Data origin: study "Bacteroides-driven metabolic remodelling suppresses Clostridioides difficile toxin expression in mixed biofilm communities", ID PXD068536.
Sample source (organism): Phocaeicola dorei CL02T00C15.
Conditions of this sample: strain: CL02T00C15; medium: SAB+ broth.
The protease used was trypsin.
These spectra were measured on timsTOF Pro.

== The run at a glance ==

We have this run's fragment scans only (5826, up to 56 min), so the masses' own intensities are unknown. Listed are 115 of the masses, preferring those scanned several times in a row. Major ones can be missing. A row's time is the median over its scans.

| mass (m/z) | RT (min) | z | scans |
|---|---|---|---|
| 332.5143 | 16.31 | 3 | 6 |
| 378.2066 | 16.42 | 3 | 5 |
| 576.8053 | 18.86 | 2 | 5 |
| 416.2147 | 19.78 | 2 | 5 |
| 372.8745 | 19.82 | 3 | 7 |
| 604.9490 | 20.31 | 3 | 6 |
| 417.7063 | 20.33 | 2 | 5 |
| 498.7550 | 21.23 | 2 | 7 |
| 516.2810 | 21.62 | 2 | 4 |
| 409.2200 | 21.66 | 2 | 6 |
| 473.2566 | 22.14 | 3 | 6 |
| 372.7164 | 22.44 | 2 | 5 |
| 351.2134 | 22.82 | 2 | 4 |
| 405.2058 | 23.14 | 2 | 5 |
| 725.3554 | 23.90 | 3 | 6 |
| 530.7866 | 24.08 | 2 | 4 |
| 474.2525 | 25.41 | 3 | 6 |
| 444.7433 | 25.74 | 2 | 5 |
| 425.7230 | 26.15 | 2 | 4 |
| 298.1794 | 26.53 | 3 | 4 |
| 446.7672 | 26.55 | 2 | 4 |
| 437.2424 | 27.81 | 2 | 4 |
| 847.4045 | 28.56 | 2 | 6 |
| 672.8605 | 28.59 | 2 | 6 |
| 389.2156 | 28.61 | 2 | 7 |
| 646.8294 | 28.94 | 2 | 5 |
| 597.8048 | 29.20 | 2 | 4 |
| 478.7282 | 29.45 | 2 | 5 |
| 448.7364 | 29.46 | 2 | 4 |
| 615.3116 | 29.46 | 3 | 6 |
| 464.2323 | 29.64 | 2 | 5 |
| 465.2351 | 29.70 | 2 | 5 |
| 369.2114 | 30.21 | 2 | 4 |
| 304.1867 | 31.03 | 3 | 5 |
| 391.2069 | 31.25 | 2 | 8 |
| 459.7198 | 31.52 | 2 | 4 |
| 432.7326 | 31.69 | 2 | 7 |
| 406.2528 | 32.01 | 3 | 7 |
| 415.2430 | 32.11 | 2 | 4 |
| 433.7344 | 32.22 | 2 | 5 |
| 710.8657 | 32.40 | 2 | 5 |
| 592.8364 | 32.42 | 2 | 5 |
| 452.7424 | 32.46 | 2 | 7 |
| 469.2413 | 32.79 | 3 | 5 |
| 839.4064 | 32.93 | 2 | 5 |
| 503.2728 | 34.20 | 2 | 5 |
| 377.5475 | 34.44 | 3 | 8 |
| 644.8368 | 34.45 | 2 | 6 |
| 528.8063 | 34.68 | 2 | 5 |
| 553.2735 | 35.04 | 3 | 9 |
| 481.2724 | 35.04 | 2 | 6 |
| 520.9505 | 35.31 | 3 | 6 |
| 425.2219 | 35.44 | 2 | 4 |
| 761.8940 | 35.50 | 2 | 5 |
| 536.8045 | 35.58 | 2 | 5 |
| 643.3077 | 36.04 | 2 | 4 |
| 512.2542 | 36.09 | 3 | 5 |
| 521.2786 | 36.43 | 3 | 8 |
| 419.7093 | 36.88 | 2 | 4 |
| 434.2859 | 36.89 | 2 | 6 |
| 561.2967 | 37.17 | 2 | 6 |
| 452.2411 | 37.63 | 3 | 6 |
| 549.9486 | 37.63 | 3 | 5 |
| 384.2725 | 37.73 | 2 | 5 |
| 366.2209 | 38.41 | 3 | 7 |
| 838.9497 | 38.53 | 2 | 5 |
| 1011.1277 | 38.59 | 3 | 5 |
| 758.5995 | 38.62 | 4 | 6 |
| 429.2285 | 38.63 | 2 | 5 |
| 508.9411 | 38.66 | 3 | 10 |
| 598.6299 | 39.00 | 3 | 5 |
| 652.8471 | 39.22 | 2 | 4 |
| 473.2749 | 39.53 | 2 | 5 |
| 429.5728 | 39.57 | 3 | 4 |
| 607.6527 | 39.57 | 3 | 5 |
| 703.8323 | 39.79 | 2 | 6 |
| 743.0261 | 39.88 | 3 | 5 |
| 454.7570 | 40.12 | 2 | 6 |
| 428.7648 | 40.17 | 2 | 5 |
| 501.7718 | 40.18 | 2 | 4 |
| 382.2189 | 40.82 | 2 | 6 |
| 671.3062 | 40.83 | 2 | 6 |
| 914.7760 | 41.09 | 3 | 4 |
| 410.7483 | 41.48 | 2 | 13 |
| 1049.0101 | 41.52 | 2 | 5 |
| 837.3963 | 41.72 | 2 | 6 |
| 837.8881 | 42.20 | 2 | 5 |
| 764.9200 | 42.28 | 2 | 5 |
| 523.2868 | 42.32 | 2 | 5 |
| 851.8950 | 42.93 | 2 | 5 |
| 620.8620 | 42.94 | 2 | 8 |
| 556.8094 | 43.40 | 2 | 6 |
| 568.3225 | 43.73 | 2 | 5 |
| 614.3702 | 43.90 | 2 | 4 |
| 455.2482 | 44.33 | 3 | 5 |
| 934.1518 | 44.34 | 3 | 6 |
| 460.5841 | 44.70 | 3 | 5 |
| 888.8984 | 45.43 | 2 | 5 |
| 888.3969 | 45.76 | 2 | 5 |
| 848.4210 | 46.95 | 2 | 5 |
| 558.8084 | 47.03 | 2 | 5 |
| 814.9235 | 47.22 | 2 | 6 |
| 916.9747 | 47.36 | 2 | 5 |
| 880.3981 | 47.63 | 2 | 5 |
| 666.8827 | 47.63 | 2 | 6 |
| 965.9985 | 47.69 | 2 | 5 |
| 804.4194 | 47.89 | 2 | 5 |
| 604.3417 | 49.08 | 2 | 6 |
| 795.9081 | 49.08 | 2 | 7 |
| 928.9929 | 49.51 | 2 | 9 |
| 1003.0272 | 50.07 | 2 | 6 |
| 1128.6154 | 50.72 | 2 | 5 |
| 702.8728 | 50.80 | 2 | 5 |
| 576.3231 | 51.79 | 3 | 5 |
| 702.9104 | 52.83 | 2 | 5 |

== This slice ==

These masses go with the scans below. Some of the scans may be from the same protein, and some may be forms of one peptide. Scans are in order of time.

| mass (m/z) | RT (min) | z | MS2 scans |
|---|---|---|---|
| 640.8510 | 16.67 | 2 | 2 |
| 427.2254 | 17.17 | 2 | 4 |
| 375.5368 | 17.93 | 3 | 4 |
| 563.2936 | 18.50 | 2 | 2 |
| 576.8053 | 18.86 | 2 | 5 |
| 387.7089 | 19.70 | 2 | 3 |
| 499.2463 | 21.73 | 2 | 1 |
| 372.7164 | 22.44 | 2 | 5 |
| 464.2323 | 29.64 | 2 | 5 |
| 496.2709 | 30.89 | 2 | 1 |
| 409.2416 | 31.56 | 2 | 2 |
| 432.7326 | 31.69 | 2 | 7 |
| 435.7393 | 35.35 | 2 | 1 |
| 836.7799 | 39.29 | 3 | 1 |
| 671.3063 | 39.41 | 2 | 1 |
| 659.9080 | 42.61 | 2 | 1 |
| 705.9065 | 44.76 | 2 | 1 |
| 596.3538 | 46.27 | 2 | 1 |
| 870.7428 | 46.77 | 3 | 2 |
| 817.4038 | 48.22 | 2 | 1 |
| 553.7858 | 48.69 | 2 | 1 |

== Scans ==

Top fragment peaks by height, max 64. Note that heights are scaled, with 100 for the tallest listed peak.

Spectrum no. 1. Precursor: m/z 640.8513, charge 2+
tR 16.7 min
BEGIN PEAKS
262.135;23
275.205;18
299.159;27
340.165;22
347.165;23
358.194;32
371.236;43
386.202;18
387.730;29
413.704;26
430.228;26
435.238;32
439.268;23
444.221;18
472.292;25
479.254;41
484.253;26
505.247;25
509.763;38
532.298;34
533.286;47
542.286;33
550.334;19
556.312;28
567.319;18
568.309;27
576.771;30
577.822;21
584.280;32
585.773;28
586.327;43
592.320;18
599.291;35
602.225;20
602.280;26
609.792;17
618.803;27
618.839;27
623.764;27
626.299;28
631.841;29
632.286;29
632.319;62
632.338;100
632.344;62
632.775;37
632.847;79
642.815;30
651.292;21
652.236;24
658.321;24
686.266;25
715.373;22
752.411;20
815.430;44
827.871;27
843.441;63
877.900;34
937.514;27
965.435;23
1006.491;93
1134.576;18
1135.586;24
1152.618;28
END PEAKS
Fragment assignments: 275.205 y2 | 358.194 b6++ | 371.236 b3 | 413.704 b7-NH3++ | 430.228 int. TLTN | 472.292 b4 | 586.327 b5 | 631.841 precursor-H2O++ | 632.338 precursor-NH3++ | 715.373 b6 | 815.430 a7 | 843.441 b7 | 1006.491 b8 | 1134.576 b9 | 1135.586 b9 13C
Best candidate: RTLTNEQYKK
Confidence: 0.99
Source protein: Uncharacterized protein (CE91St7_28620, A0A076J3A5)

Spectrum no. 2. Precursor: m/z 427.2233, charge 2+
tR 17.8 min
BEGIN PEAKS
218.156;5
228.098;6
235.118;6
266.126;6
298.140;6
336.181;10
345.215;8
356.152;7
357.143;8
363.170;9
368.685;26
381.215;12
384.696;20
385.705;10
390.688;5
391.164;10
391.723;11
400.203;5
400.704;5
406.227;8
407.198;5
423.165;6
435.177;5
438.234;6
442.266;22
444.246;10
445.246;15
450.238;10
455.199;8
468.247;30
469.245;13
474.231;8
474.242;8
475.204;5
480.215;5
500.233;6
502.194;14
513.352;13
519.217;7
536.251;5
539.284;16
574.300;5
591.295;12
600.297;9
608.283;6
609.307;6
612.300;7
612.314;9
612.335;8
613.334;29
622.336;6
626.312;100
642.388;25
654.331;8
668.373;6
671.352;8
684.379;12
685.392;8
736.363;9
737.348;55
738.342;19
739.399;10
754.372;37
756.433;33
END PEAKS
Fragment assignments: 298.140 b3-NH3 | 368.685 y7-H2O++ | 381.215 y3 | 450.238 y4-H2O | 468.247 y4 | 539.284 y5 | 626.312 y6 | 736.363 y7-H2O | 737.348 y7-NH3 | 754.372 y7
Best candidate: VQSASYAK
Confidence: 0.99
Source protein: Uncharacterized protein (CE91St7_28620, A0A076J3A5)

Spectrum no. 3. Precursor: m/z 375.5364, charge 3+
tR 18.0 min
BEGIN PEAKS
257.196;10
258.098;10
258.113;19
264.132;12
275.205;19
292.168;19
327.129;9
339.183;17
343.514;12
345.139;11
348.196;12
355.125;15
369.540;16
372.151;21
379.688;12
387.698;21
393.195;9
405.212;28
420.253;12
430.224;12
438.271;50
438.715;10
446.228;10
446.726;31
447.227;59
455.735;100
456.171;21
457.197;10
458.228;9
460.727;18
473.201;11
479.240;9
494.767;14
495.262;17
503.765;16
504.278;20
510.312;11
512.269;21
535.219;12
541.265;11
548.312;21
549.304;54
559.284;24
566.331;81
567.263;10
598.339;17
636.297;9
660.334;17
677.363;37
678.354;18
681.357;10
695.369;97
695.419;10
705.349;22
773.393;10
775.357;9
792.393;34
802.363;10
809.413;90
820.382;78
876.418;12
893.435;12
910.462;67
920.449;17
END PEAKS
Fragment assignments: 257.196 y2-H2O | 275.205 y2 | 292.168 int. YK | 327.129 int. TNE-H2O | 339.183 y5-H2O++ | 345.139 int. TNE | 348.196 y5++ | 369.540 precursor-H2O+++ | 372.151 int. NEQ | 405.212 y6++ | 430.224 b4 | 438.271 y3 | 446.726 y7-H2O++ | 447.227 y7-NH3++ | 455.735 y7++ | 473.201 int. TNEQ | 503.765 y8-NH3++ | 512.269 y8++ | 541.265 b5-H2O | 549.304 y4-NH3 | 566.331 y4 | 677.363 y5-H2O | 678.354 y5-NH3 | 695.369 y5 | 792.393 y6-NH3 | 809.413 y6 | 893.435 y7-NH3 | 910.462 y7
Best candidate: TLTNEQYKK
Confidence: 0.99
Source protein: Uncharacterized protein (CE91St7_28620, A0A076J3A5)

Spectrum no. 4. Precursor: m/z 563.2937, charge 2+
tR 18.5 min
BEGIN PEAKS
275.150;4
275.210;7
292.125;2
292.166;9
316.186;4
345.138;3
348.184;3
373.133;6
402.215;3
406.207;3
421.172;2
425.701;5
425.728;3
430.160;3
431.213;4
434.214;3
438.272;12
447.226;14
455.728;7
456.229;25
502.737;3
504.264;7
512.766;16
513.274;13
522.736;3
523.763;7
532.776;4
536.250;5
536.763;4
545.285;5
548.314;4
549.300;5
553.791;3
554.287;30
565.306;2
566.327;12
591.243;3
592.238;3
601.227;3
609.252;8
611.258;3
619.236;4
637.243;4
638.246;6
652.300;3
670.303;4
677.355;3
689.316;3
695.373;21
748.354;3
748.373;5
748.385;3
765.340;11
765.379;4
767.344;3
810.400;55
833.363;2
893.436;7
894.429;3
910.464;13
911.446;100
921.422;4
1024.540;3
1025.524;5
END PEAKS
Relative to scan 3, the neutral mass is about 0.99 Da heavier. Recurring here: that scan's y2, y3, y4 and y5. Shifted by that mass, divided by the ion's charge: that scan's b4 to 431.213, y6 to 810.400, y7 to 911.446, y7++ to 456.229, y8++ to 512.766.
Fragment assignments: 275.210 y2 | 292.166 int. YK | 316.186 b3 | 348.184 y5++ | 373.133 int. N[+0.9840]EQ | 421.172 int. EQY | 431.213 b4 | 438.272 y3 | 447.226 y7-H2O++ | 456.229 y7++ | 504.264 y8-NH3++ | 512.766 y8++ | 549.300 y4-NH3 | 554.287 precursor-H2O++ | 566.327 y4 | 670.303 b6-H2O | 677.355 y5-H2O | 695.373 y5 | 810.400 y6 | 833.363 b7-H2O | 893.436 y7-H2O | 894.429 y7-NH3 | 911.446 y7 | 1024.540 y8
Best candidate: TLTN[+0.9840]EQYKK
Confidence: 0.99
Source protein: Uncharacterized protein (CE91St7_28620, A0A076J3A5)

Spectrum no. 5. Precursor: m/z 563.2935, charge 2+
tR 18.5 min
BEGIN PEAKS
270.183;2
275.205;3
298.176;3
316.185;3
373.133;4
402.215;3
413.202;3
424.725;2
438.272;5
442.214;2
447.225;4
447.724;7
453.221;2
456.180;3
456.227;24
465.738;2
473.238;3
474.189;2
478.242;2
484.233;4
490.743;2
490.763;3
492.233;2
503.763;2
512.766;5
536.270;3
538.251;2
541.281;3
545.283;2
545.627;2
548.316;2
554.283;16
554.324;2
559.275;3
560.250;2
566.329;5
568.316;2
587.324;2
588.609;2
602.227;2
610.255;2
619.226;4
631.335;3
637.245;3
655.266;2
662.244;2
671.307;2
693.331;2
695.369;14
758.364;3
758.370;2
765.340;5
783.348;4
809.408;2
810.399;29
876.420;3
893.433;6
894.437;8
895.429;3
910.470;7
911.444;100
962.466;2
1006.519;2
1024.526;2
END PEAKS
The same precursor as scan 4 and at about the same time. The peaks in common include that scan's y3, y4, y5, y6, y7, y7++, y8 and y8++.
Fragment assignments: 275.205 y2 | 298.176 b3-H2O | 316.185 b3 | 373.133 int. N[+0.9840]EQ | 413.202 b4-H2O | 438.272 y3 | 447.225 y7-H2O++ | 456.227 y7++ | 503.763 y8-H2O++ | 512.766 y8++ | 548.316 y4-H2O | 554.283 precursor-H2O++ | 560.250 b5 | 566.329 y4 | 695.369 y5 | 810.399 y6 | 893.433 y7-H2O | 911.444 y7 | 1006.519 y8-H2O | 1024.526 y8
Best candidate: TLTN[+0.9840]EQYKK
Confidence: 0.99
Source protein: Uncharacterized protein (CE91St7_28620, A0A076J3A5)

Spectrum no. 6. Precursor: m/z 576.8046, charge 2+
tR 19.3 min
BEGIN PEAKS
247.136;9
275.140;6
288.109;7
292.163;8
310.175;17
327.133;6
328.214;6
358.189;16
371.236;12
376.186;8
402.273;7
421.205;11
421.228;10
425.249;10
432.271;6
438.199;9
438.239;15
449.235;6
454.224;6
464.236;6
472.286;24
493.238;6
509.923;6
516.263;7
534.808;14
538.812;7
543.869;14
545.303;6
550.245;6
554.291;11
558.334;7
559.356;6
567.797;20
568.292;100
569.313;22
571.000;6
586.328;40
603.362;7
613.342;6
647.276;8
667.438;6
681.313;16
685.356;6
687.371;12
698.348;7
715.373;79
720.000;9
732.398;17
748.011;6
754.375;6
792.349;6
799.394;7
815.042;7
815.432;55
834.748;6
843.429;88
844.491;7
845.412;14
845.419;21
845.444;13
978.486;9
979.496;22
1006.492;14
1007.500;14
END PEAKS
Relative to scan 1, this peptide measures about 128.09 Da lighter. The peaks in common include scan 1's b3, b4, b5, b6, b6++, b7 and b8.
Fragment assignments: 292.163 y2-H2O | 310.175 y2 | 358.189 b6++ | 371.236 b3 | 421.205 y3-NH3 | 472.286 b4 | 550.245 y4-NH3 | 558.334 a5 | 567.797 precursor-H2O++ | 568.292 precursor-NH3++ | 586.328 b5 | 681.313 y5 | 698.348 b6-NH3 | 715.373 b6 | 815.432 a7 | 843.429 b7 | 978.486 y8-H2O | 1006.492 b8 | 1007.500 b8 13C
Best candidate: RTLTNEQYK
Confidence: 0.99
Source protein: Uncharacterized protein (CE91St7_28620, A0A076J3A5)

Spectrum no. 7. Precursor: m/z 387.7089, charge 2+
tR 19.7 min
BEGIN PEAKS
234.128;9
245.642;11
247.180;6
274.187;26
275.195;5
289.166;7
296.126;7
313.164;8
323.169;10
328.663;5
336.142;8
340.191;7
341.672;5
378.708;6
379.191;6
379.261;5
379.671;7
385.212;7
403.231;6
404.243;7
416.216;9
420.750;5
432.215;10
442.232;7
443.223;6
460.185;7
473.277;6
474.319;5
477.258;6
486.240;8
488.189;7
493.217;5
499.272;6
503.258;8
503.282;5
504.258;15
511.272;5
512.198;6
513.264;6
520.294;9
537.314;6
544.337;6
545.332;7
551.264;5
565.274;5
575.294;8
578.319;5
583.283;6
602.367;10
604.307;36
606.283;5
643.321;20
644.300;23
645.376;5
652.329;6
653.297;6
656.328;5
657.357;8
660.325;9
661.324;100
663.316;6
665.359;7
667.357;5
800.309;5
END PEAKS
Fragment assignments: 274.187 y2 | 378.708 precursor-H2O++ | 379.191 precursor-NH3++ | 486.240 y4-NH3 | 503.258 y4 | 583.283 b6-NH3 | 604.307 y5 | 643.321 y6-H2O | 644.300 y6-NH3 | 661.324 y6
Best candidate: LGTNDVR
Confidence: 0.80
Runners-up: another sequence or form (0.20)
Source protein: RagB/SusD family nutrient uptake outer membrane protein (DWW04_08325, A0A412ZGR7), if the peptide is right

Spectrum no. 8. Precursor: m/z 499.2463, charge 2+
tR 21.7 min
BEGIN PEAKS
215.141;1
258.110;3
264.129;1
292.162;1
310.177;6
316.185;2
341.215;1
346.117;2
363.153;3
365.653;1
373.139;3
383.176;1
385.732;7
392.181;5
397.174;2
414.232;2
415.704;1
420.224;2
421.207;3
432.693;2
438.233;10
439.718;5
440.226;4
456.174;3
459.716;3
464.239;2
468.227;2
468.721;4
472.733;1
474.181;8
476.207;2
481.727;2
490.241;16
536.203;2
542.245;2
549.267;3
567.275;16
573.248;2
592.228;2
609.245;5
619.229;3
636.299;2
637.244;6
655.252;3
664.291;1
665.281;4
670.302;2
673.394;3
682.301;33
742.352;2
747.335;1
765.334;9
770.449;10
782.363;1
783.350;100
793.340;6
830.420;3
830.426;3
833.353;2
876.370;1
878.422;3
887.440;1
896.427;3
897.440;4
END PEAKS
Against scan 5, this peptide measures about 128.09 Da lighter. Recurring here: scan 5's b3. Shifted by that mass: scan 5's y3 to 310.177 (y2 here), y4 to 438.233 (y3 here), y5 to 567.275 (y4 here), y6 to 682.301 (y5 here), y7 to 783.350 (y6 here).
Fragment assignments: 215.141 b2 | 258.110 int. EQ | 292.162 y2-H2O | 310.177 y2 | 316.185 b3 | 383.176 y6-H2O++ | 392.181 y6++ | 420.224 y3-H2O | 421.207 y3-NH3 | 438.233 y3 | 439.718 y7-H2O++ | 474.181 int. TN[+0.9840]EQ | 490.241 precursor-H2O++ | 542.245 b5-H2O | 549.267 y4-H2O | 567.275 y4 | 664.291 y5-H2O | 665.281 y5-NH3 | 670.302 b6-H2O | 682.301 y5 | 765.334 y6-H2O | 783.350 y6 | 878.422 y7-H2O | 896.427 y7
Best candidate: TLTN[+0.9840]EQYK
Confidence: 0.99
Source protein: Uncharacterized protein (CE91St7_28620, A0A076J3A5)

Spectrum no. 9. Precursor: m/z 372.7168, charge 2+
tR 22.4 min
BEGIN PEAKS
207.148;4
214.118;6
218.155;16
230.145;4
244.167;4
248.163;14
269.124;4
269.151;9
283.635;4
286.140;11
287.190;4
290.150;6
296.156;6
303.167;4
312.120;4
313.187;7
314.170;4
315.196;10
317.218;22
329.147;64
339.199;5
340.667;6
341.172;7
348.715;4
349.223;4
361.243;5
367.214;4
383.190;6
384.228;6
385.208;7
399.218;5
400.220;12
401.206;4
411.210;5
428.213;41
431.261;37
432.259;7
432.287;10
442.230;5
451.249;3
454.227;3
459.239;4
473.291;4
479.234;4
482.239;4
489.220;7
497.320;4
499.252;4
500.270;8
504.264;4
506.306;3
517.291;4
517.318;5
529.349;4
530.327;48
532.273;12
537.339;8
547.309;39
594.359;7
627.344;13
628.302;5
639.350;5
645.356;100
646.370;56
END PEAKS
Fragment assignments: 313.187 int. VNV | 314.170 b3 | 317.218 y3 | 329.147 int. DVN | 400.220 a4 | 428.213 b4 | 431.261 y4 | 530.327 y5 | 627.344 y6-H2O | 645.356 y6
Best candidate: VDVNVAK
Confidence: 0.90
Source protein: Uncharacterized protein (CE91St7_28620, A0A076J3A5)

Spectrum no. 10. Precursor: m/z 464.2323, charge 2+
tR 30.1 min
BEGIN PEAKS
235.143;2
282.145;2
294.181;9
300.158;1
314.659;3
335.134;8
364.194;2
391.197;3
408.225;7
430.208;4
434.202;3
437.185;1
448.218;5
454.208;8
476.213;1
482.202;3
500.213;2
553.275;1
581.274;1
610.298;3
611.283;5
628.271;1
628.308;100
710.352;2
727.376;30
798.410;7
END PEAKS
Fragment assignments: 282.145 b3-H2O | 294.181 y2 | 300.158 b3 | 314.659 y5++ | 335.134 int. YGN | 364.194 y6++ | 391.197 y3-NH3 | 408.225 y3 | 434.202 int. VYGN | 448.218 y4-NH3 | 482.202 int. YGNF | 611.283 y5-NH3 | 628.308 y5 | 710.352 y6-NH3 | 727.376 y6 | 798.410 y7
Best candidate: EAVYGNFK
Confidence: 0.99
Source protein: Uncharacterized protein (CE91St7_28620, A0A076J3A5)

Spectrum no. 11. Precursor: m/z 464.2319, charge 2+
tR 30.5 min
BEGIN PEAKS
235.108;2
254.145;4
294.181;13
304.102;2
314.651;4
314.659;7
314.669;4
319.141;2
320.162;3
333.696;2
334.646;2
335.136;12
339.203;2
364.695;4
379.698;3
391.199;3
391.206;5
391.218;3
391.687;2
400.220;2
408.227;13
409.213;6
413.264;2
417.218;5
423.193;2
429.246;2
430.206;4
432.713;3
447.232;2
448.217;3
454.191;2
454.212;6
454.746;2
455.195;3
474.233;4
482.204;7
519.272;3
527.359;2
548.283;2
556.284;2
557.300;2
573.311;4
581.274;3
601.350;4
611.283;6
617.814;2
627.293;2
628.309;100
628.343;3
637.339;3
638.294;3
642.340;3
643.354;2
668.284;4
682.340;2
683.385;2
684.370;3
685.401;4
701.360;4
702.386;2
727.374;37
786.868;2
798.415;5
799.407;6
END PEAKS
Same precursor as scan 10 and at about the same time. The peaks in common include scan 10's y2, y3, y5, y5++, y6 and y7.
Fragment assignments: 294.181 y2 | 314.659 y5++ | 319.141 int. GNF | 320.162 int. VYG | 335.136 int. YGN | 391.199 y3-NH3 | 408.227 y3 | 447.232 y4-H2O | 448.217 y4-NH3 | 482.204 int. YGNF | 611.283 y5-NH3 | 628.309 y5 | 727.374 y6 | 798.415 y7
Best candidate: EAVYGNFK
Confidence: 0.99
Source protein: Uncharacterized protein (CE91St7_28620, A0A076J3A5)

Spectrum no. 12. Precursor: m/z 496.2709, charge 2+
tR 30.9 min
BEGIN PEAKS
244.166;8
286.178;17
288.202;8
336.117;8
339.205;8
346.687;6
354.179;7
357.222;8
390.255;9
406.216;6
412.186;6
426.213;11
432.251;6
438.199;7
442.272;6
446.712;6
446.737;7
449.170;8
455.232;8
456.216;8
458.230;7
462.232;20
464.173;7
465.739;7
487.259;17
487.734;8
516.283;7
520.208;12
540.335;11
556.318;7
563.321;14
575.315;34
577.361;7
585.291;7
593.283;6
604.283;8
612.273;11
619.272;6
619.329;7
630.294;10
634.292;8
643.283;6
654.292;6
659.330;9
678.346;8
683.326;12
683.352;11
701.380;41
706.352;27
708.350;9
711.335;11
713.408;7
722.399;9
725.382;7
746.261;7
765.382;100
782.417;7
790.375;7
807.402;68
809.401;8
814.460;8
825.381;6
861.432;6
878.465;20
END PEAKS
Fragment assignments: 286.178 b3 | 462.232 y5 | 487.259 precursor-H2O++ | 575.315 y6 | 683.352 b7-H2O | 706.352 y7 | 790.375 y8-NH3 | 807.402 y8
Best candidate: AITMLGNSGK
Confidence: 0.65
Runners-up: another sequence or form (0.35)
Source protein: RagB/SusD family nutrient uptake outer membrane protein (DWW04_08325, A0A412ZGR7), if the peptide is right

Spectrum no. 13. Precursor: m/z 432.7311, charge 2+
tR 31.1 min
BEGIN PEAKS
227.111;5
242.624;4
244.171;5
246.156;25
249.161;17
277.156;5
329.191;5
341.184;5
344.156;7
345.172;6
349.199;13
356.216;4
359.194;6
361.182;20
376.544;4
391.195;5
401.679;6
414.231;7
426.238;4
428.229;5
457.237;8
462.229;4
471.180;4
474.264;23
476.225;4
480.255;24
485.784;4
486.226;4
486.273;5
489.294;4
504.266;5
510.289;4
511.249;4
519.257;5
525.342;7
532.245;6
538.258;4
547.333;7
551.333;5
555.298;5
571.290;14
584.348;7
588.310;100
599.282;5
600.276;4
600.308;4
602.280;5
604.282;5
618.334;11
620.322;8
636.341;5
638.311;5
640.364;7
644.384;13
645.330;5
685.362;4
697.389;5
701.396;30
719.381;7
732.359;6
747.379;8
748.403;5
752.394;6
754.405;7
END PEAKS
Fragment assignments: 246.156 y2 | 249.161 a2 | 277.156 b2 | 344.156 y3-NH3 | 361.182 y3 | 391.195 b3 | 457.237 y4-NH3 | 474.264 y4 | 486.273 b4-H2O | 571.290 y5-NH3 | 588.310 y5 | 602.280 b5-NH3 | 701.396 y6
Best candidate: YLNLDAR
Confidence: 0.99
Source protein: Uncharacterized protein (CE91St7_28620, A0A076J3A5)

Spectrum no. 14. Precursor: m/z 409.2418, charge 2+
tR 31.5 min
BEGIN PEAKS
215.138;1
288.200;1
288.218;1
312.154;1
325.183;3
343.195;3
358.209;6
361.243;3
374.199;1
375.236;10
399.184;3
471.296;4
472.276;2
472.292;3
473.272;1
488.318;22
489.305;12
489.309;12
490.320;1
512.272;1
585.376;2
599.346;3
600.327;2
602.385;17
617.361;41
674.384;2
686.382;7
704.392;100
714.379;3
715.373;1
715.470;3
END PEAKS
Fragment assignments: 288.200 y2 | 312.154 b3-H2O | 358.209 y3-NH3 | 375.236 y3 | 471.296 y4-NH3 | 488.318 y4 | 512.272 b5-H2O | 599.346 y5-H2O | 617.361 y5 | 686.382 y6-H2O | 704.392 y6
Best candidate: ISEISIR
Confidence: 0.98
Source protein: Lipoprotein (DWW04_02480, A0A0K2HDP7)
Looks chimeric with: TIIQTIK (2+), giving 215.138 b2 | 361.243 y3 | 489.305 y4 | 602.385 y5 | 715.470 y6

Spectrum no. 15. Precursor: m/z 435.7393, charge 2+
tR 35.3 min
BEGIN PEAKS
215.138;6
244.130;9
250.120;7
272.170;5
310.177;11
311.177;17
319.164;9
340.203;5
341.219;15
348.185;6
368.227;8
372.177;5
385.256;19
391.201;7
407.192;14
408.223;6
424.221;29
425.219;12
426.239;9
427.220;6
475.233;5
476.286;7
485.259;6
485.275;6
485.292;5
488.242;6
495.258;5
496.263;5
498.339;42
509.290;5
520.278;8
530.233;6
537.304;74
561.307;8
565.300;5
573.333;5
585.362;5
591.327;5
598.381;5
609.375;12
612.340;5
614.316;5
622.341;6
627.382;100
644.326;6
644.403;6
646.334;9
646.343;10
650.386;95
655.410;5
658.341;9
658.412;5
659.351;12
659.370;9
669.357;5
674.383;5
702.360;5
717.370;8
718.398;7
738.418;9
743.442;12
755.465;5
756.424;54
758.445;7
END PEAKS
Fragment assignments: 310.177 y2 | 341.219 int. ILN | 391.201 int. LNY | 407.192 y3-NH3 | 424.221 y3 | 520.278 y4-NH3 | 537.304 y4 | 561.307 b5 | 650.386 y5
Best candidate: GYILNYK
Confidence: 0.98
Source protein: Small ribosomal subunit protein uS8 (rpsH, A0A076J366)

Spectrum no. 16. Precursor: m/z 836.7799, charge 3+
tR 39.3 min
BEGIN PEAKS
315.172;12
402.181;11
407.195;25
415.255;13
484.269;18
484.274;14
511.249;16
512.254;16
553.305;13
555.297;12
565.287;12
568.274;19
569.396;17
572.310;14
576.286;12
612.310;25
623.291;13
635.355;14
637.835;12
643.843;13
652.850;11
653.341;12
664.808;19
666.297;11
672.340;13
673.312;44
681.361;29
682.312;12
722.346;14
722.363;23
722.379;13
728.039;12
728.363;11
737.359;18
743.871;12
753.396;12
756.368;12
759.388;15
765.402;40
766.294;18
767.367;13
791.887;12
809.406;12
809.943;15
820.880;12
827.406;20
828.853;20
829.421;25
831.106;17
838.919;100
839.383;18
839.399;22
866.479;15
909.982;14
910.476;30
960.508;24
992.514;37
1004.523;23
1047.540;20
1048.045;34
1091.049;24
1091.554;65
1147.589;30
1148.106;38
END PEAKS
Fragment assignments: 415.255 b4 | 484.274 b5-H2O | 569.396 y5 | 759.388 b8-H2O | 765.402 y21+++ | 809.406 b15++ | 831.106 precursor-NH3+++ | 866.479 y15++ | 909.982 y16++ | 910.476 y16++ 13C | 960.508 y17++ | 1047.540 y19++ | 1048.045 y19++ 13C | 1091.049 y20++ | 1147.589 y21++
Best candidate: LTISSSTSNNSFHIQNAHPVILK
Confidence: 0.90
Source protein: Lipoprotein (DWW04_02480, A0A0K2HDP7)

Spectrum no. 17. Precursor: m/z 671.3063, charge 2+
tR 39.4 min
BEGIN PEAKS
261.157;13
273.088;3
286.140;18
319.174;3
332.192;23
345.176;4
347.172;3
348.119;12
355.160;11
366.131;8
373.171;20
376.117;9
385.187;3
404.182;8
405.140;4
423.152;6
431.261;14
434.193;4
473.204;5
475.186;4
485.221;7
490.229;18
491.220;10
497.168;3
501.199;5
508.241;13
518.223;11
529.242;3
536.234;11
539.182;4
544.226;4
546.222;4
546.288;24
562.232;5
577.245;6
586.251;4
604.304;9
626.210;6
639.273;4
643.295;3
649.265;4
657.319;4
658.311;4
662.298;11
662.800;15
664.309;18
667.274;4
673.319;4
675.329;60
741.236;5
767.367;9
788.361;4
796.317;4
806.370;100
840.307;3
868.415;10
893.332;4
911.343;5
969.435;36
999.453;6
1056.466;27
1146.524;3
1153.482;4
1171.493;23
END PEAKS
Fragment assignments: 261.157 y2 | 286.140 b3 | 332.192 y3 | 345.176 a4 | 348.119 int. DSY-H2O | 355.160 b4-H2O | 366.131 int. DSY | 373.171 b4 | 376.117 int. MED | 431.261 y4 | 475.186 int. MEDV | 485.221 y8++ | 497.168 int. DSYM | 508.241 a5 | 518.223 b5-H2O | 536.234 b5 | 539.182 int. YMED | 546.288 y5 | 577.245 y10-H2O++ | 586.251 y10++ | 649.265 b6-H2O | 657.319 y6-H2O | 662.298 precursor-H2O++ | 662.800 precursor-H2O++ 13C | 667.274 b6 | 675.329 y6 | 788.361 y7-H2O | 796.317 b7 | 806.370 y7 | 893.332 b8-H2O | 911.343 b8 | 969.435 y8 | 1056.466 y9 | 1153.482 y10-H2O | 1171.493 y10
Best candidate: GLDSYMEDVANK
Confidence: 0.99
Source protein: Uncharacterized protein (CE91St7_28620, A0A076J3A5)

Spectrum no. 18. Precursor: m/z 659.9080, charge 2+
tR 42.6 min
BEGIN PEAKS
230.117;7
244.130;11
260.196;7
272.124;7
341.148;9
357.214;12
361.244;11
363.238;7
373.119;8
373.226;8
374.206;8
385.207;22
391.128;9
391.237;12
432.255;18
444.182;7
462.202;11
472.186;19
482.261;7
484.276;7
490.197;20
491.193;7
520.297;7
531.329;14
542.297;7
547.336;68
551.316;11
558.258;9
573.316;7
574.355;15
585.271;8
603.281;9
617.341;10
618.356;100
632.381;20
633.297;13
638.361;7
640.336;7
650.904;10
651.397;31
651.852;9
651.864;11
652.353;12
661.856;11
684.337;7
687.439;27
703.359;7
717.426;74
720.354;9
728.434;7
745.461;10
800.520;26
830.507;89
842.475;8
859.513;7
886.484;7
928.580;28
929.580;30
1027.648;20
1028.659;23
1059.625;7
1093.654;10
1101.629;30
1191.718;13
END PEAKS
Fragment assignments: 260.196 y2 | 361.244 y3 | 363.238 a3 | 373.226 b3-H2O | 374.206 b3-NH3 | 391.237 b3 | 574.355 y5 | 632.381 b5 | 650.904 precursor-H2O++ | 651.397 precursor-NH3++ | 687.439 y6 | 728.434 b6-NH3 | 745.461 b6 | 800.520 y7 | 842.475 b7-NH3 | 859.513 b7 | 928.580 y8 | 929.580 y8 13C | 1027.648 y9 | 1028.659 y9 13C | 1059.625 b9
Best candidate: KYVQLLNVTLK
Confidence: 0.99
Source protein: Uncharacterized protein (CE91St7_28620, A0A076J3A5)

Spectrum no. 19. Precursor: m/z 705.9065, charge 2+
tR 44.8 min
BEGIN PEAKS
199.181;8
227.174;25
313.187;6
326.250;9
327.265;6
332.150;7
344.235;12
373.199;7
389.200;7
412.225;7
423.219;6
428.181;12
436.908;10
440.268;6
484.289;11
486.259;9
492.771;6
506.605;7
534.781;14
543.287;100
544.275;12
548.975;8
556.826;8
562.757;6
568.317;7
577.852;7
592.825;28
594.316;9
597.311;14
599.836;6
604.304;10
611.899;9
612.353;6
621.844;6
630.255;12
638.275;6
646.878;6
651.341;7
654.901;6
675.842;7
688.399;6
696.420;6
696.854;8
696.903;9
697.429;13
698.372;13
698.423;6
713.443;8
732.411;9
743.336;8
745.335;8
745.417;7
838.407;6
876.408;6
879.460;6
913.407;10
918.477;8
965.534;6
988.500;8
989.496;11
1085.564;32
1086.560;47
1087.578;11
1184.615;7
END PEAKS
Fragment assignments: 199.181 a2 | 227.174 b2 | 326.250 b3 | 534.781 y11-NH3++ | 543.287 y11++ | 592.825 y12++ | 696.903 precursor-H2O++ | 988.500 y10 | 1085.564 y11 | 1184.615 y12
Best candidate: ILVPASDGAMIPVK
Confidence: 0.60
Runners-up: another sequence or form (0.40)
Source protein: Efflux RND transporter permease subunit (E1I98_24190, A0A4R4GA94), if the peptide is right

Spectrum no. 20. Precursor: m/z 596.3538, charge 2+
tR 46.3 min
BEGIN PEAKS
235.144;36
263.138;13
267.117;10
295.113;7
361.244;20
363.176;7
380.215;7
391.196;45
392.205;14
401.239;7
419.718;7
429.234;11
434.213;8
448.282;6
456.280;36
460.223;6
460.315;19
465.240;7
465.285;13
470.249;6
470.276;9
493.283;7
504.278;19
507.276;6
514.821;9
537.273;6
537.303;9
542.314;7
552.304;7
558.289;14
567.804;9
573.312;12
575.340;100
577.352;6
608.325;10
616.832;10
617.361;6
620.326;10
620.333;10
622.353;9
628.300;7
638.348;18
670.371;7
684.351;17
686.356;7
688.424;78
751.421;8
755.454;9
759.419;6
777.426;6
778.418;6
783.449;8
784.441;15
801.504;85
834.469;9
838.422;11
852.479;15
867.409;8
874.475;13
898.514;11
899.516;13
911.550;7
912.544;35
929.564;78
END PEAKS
Fragment assignments: 235.144 a2 | 263.138 b2 | 361.244 y3 | 391.196 b3 | 429.234 int. LN[+0.9840]VT | 456.280 y8-H2O++ | 460.315 y4 | 465.285 y8++ | 504.278 b4 | 514.821 y9++ | 575.340 y5 | 617.361 b5 | 688.424 y6 | 801.504 y7 | 911.550 y8-H2O | 912.544 y8-NH3 | 929.564 y8
Best candidate: YVQLLN[+0.9840]VTLK
Confidence: 0.99
Source protein: Uncharacterized protein (CE91St7_28620, A0A076J3A5)

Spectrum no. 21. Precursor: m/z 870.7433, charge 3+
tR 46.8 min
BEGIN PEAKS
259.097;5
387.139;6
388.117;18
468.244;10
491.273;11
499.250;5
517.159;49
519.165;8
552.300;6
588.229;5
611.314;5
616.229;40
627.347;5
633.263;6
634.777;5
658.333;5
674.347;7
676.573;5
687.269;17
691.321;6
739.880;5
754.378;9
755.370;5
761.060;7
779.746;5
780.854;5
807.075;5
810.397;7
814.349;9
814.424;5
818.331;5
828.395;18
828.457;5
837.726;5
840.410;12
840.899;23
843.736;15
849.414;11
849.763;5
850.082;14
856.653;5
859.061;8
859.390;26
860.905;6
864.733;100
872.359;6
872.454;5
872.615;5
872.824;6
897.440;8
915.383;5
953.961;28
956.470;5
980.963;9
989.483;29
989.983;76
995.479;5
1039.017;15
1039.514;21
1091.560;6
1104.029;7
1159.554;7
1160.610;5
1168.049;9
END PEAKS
Fragment assignments: 387.139 b3-H2O | 388.117 b3-NH3 | 468.244 y4 | 491.273 y9++ | 517.159 b4-NH3 | 616.229 b5-NH3 | 633.263 b5 | 687.269 b6-NH3 | 754.378 y7 | 818.331 b7 | 840.410 y15++ | 864.733 precursor-H2O+++ | 953.961 y17++ | 980.963 y18-NH3++ | 989.483 y18++ | 1039.017 y19++ | 1039.514 y19++ 13C | 1159.554 y21-NH3++ | 1168.049 y21++
Best candidate: QM[+15.9949]EEVANISDYFADKVQSASYAK
Confidence: 0.90
Source protein: Uncharacterized protein (CE91St7_28620, A0A076J3A5)

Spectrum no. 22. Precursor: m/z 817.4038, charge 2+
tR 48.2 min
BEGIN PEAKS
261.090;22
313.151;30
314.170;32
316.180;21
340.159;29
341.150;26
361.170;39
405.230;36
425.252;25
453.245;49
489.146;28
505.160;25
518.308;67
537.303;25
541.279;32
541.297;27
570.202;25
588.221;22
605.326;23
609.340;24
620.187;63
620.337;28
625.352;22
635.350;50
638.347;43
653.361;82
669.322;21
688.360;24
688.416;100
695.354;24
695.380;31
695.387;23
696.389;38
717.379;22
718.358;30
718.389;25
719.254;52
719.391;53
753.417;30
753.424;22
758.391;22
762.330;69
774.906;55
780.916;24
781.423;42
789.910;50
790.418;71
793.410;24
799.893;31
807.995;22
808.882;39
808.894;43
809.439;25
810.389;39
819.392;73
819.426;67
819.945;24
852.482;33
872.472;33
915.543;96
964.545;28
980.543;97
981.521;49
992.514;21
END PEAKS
Fragment assignments: 261.090 b2 | 314.170 int. DVV | 405.230 y3 | 489.146 int. EEDD | 505.160 b4 | 518.308 y4 | 620.187 b5 | 688.416 y6 | 719.254 b6 | 808.882 precursor-NH3++ | 915.543 y8
Best candidate: MEEDDVVQGIIVMR
Confidence: 0.99
Source protein: Efflux RND transporter permease subunit (E1I98_24190, A0A4R4GA94)

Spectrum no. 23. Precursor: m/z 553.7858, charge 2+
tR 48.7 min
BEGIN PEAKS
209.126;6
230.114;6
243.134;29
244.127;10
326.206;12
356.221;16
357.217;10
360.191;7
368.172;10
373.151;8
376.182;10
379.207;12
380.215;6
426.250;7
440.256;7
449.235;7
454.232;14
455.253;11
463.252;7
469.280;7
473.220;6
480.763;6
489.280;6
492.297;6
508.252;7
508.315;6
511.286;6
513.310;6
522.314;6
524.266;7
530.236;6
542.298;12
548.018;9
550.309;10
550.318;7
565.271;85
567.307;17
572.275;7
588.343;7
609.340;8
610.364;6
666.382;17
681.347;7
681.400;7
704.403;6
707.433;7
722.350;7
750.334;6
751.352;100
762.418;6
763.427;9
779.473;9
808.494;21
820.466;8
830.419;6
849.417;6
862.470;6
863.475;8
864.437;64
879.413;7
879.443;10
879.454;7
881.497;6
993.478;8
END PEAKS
Fragment assignments: 243.134 b2 | 356.221 b3 | 373.151 int. WGE | 376.182 y6++ | 379.207 y3 | 508.252 y4 | 542.298 b4 | 565.271 y5 | 751.352 y6 | 864.437 y7 | 993.478 y8
Best candidate: IELWGEFGR
Confidence: 0.99
Source protein: RagB/SusD family nutrient uptake outer membrane protein (DWW04_08325, A0A412ZGR7)

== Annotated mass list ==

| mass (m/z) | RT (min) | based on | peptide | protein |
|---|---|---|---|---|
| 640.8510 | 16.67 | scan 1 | RTLTNEQYKK | Uncharacterized protein (A0A076J3A5) |
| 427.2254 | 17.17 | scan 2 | VQSASYAK | Uncharacterized protein (A0A076J3A5) |
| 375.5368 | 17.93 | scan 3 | TLTNEQYKK | Uncharacterized protein (A0A076J3A5) |
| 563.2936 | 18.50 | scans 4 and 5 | TLTN[+0.9840]EQYKK | Uncharacterized protein (A0A076J3A5) |
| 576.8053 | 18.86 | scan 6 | RTLTNEQYK | Uncharacterized protein (A0A076J3A5) |
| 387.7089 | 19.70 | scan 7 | LGTNDVR (uncertain) | RagB/SusD family nutrient uptake outer membrane protein (A0A412ZGR7), if the peptide is right |
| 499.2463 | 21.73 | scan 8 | TLTN[+0.9840]EQYK | Uncharacterized protein (A0A076J3A5) |
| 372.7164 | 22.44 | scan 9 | VDVNVAK | Uncharacterized protein (A0A076J3A5) |
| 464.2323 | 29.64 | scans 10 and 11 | EAVYGNFK | Uncharacterized protein (A0A076J3A5) |
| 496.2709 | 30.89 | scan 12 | AITMLGNSGK (uncertain) | RagB/SusD family nutrient uptake outer membrane protein (A0A412ZGR7), if the peptide is right |
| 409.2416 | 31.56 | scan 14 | ISEISIR | Lipoprotein (A0A0K2HDP7) |
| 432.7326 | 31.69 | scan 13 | YLNLDAR | Uncharacterized protein (A0A076J3A5) |
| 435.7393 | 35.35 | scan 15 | GYILNYK | rpsH |
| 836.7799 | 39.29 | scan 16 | LTISSSTSNNSFHIQNAHPVILK | Lipoprotein (A0A0K2HDP7) |
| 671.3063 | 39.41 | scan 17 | GLDSYMEDVANK | Uncharacterized protein (A0A076J3A5) |
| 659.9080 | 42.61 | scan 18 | KYVQLLNVTLK | Uncharacterized protein (A0A076J3A5) |
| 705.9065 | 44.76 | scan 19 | ILVPASDGAMIPVK (uncertain) | Efflux RND transporter permease subunit (A0A4R4GA94), if the peptide is right |
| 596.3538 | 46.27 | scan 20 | YVQLLN[+0.9840]VTLK | Uncharacterized protein (A0A076J3A5) |
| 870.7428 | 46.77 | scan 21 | QM[+15.9949]EEVANISDYFADKVQSASYAK | Uncharacterized protein (A0A076J3A5) |
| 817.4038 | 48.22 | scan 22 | MEEDDVVQGIIVMR | Efflux RND transporter permease subunit (A0A4R4GA94) |
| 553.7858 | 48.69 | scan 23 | IELWGEFGR | RagB/SusD family nutrient uptake outer membrane protein (A0A412ZGR7) |

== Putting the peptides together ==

- Scans 1, 2, 3, 4, 5, 6, 8, 9, 10, 11, 13, 17, 18, 20 and 21: 12 peptides of Uncharacterized protein (CE91St7_28620, A0A076J3A5). These scans cover residues 31-37, 41-70, 80-87, 91-110 and 113-124 of its 124 residues.
- Scans 14 and 16: 2 peptides of Lipoprotein (DWW04_02480, A0A0K2HDP7). These scans cover residues 67-89 and 125-131 of its 135 residues.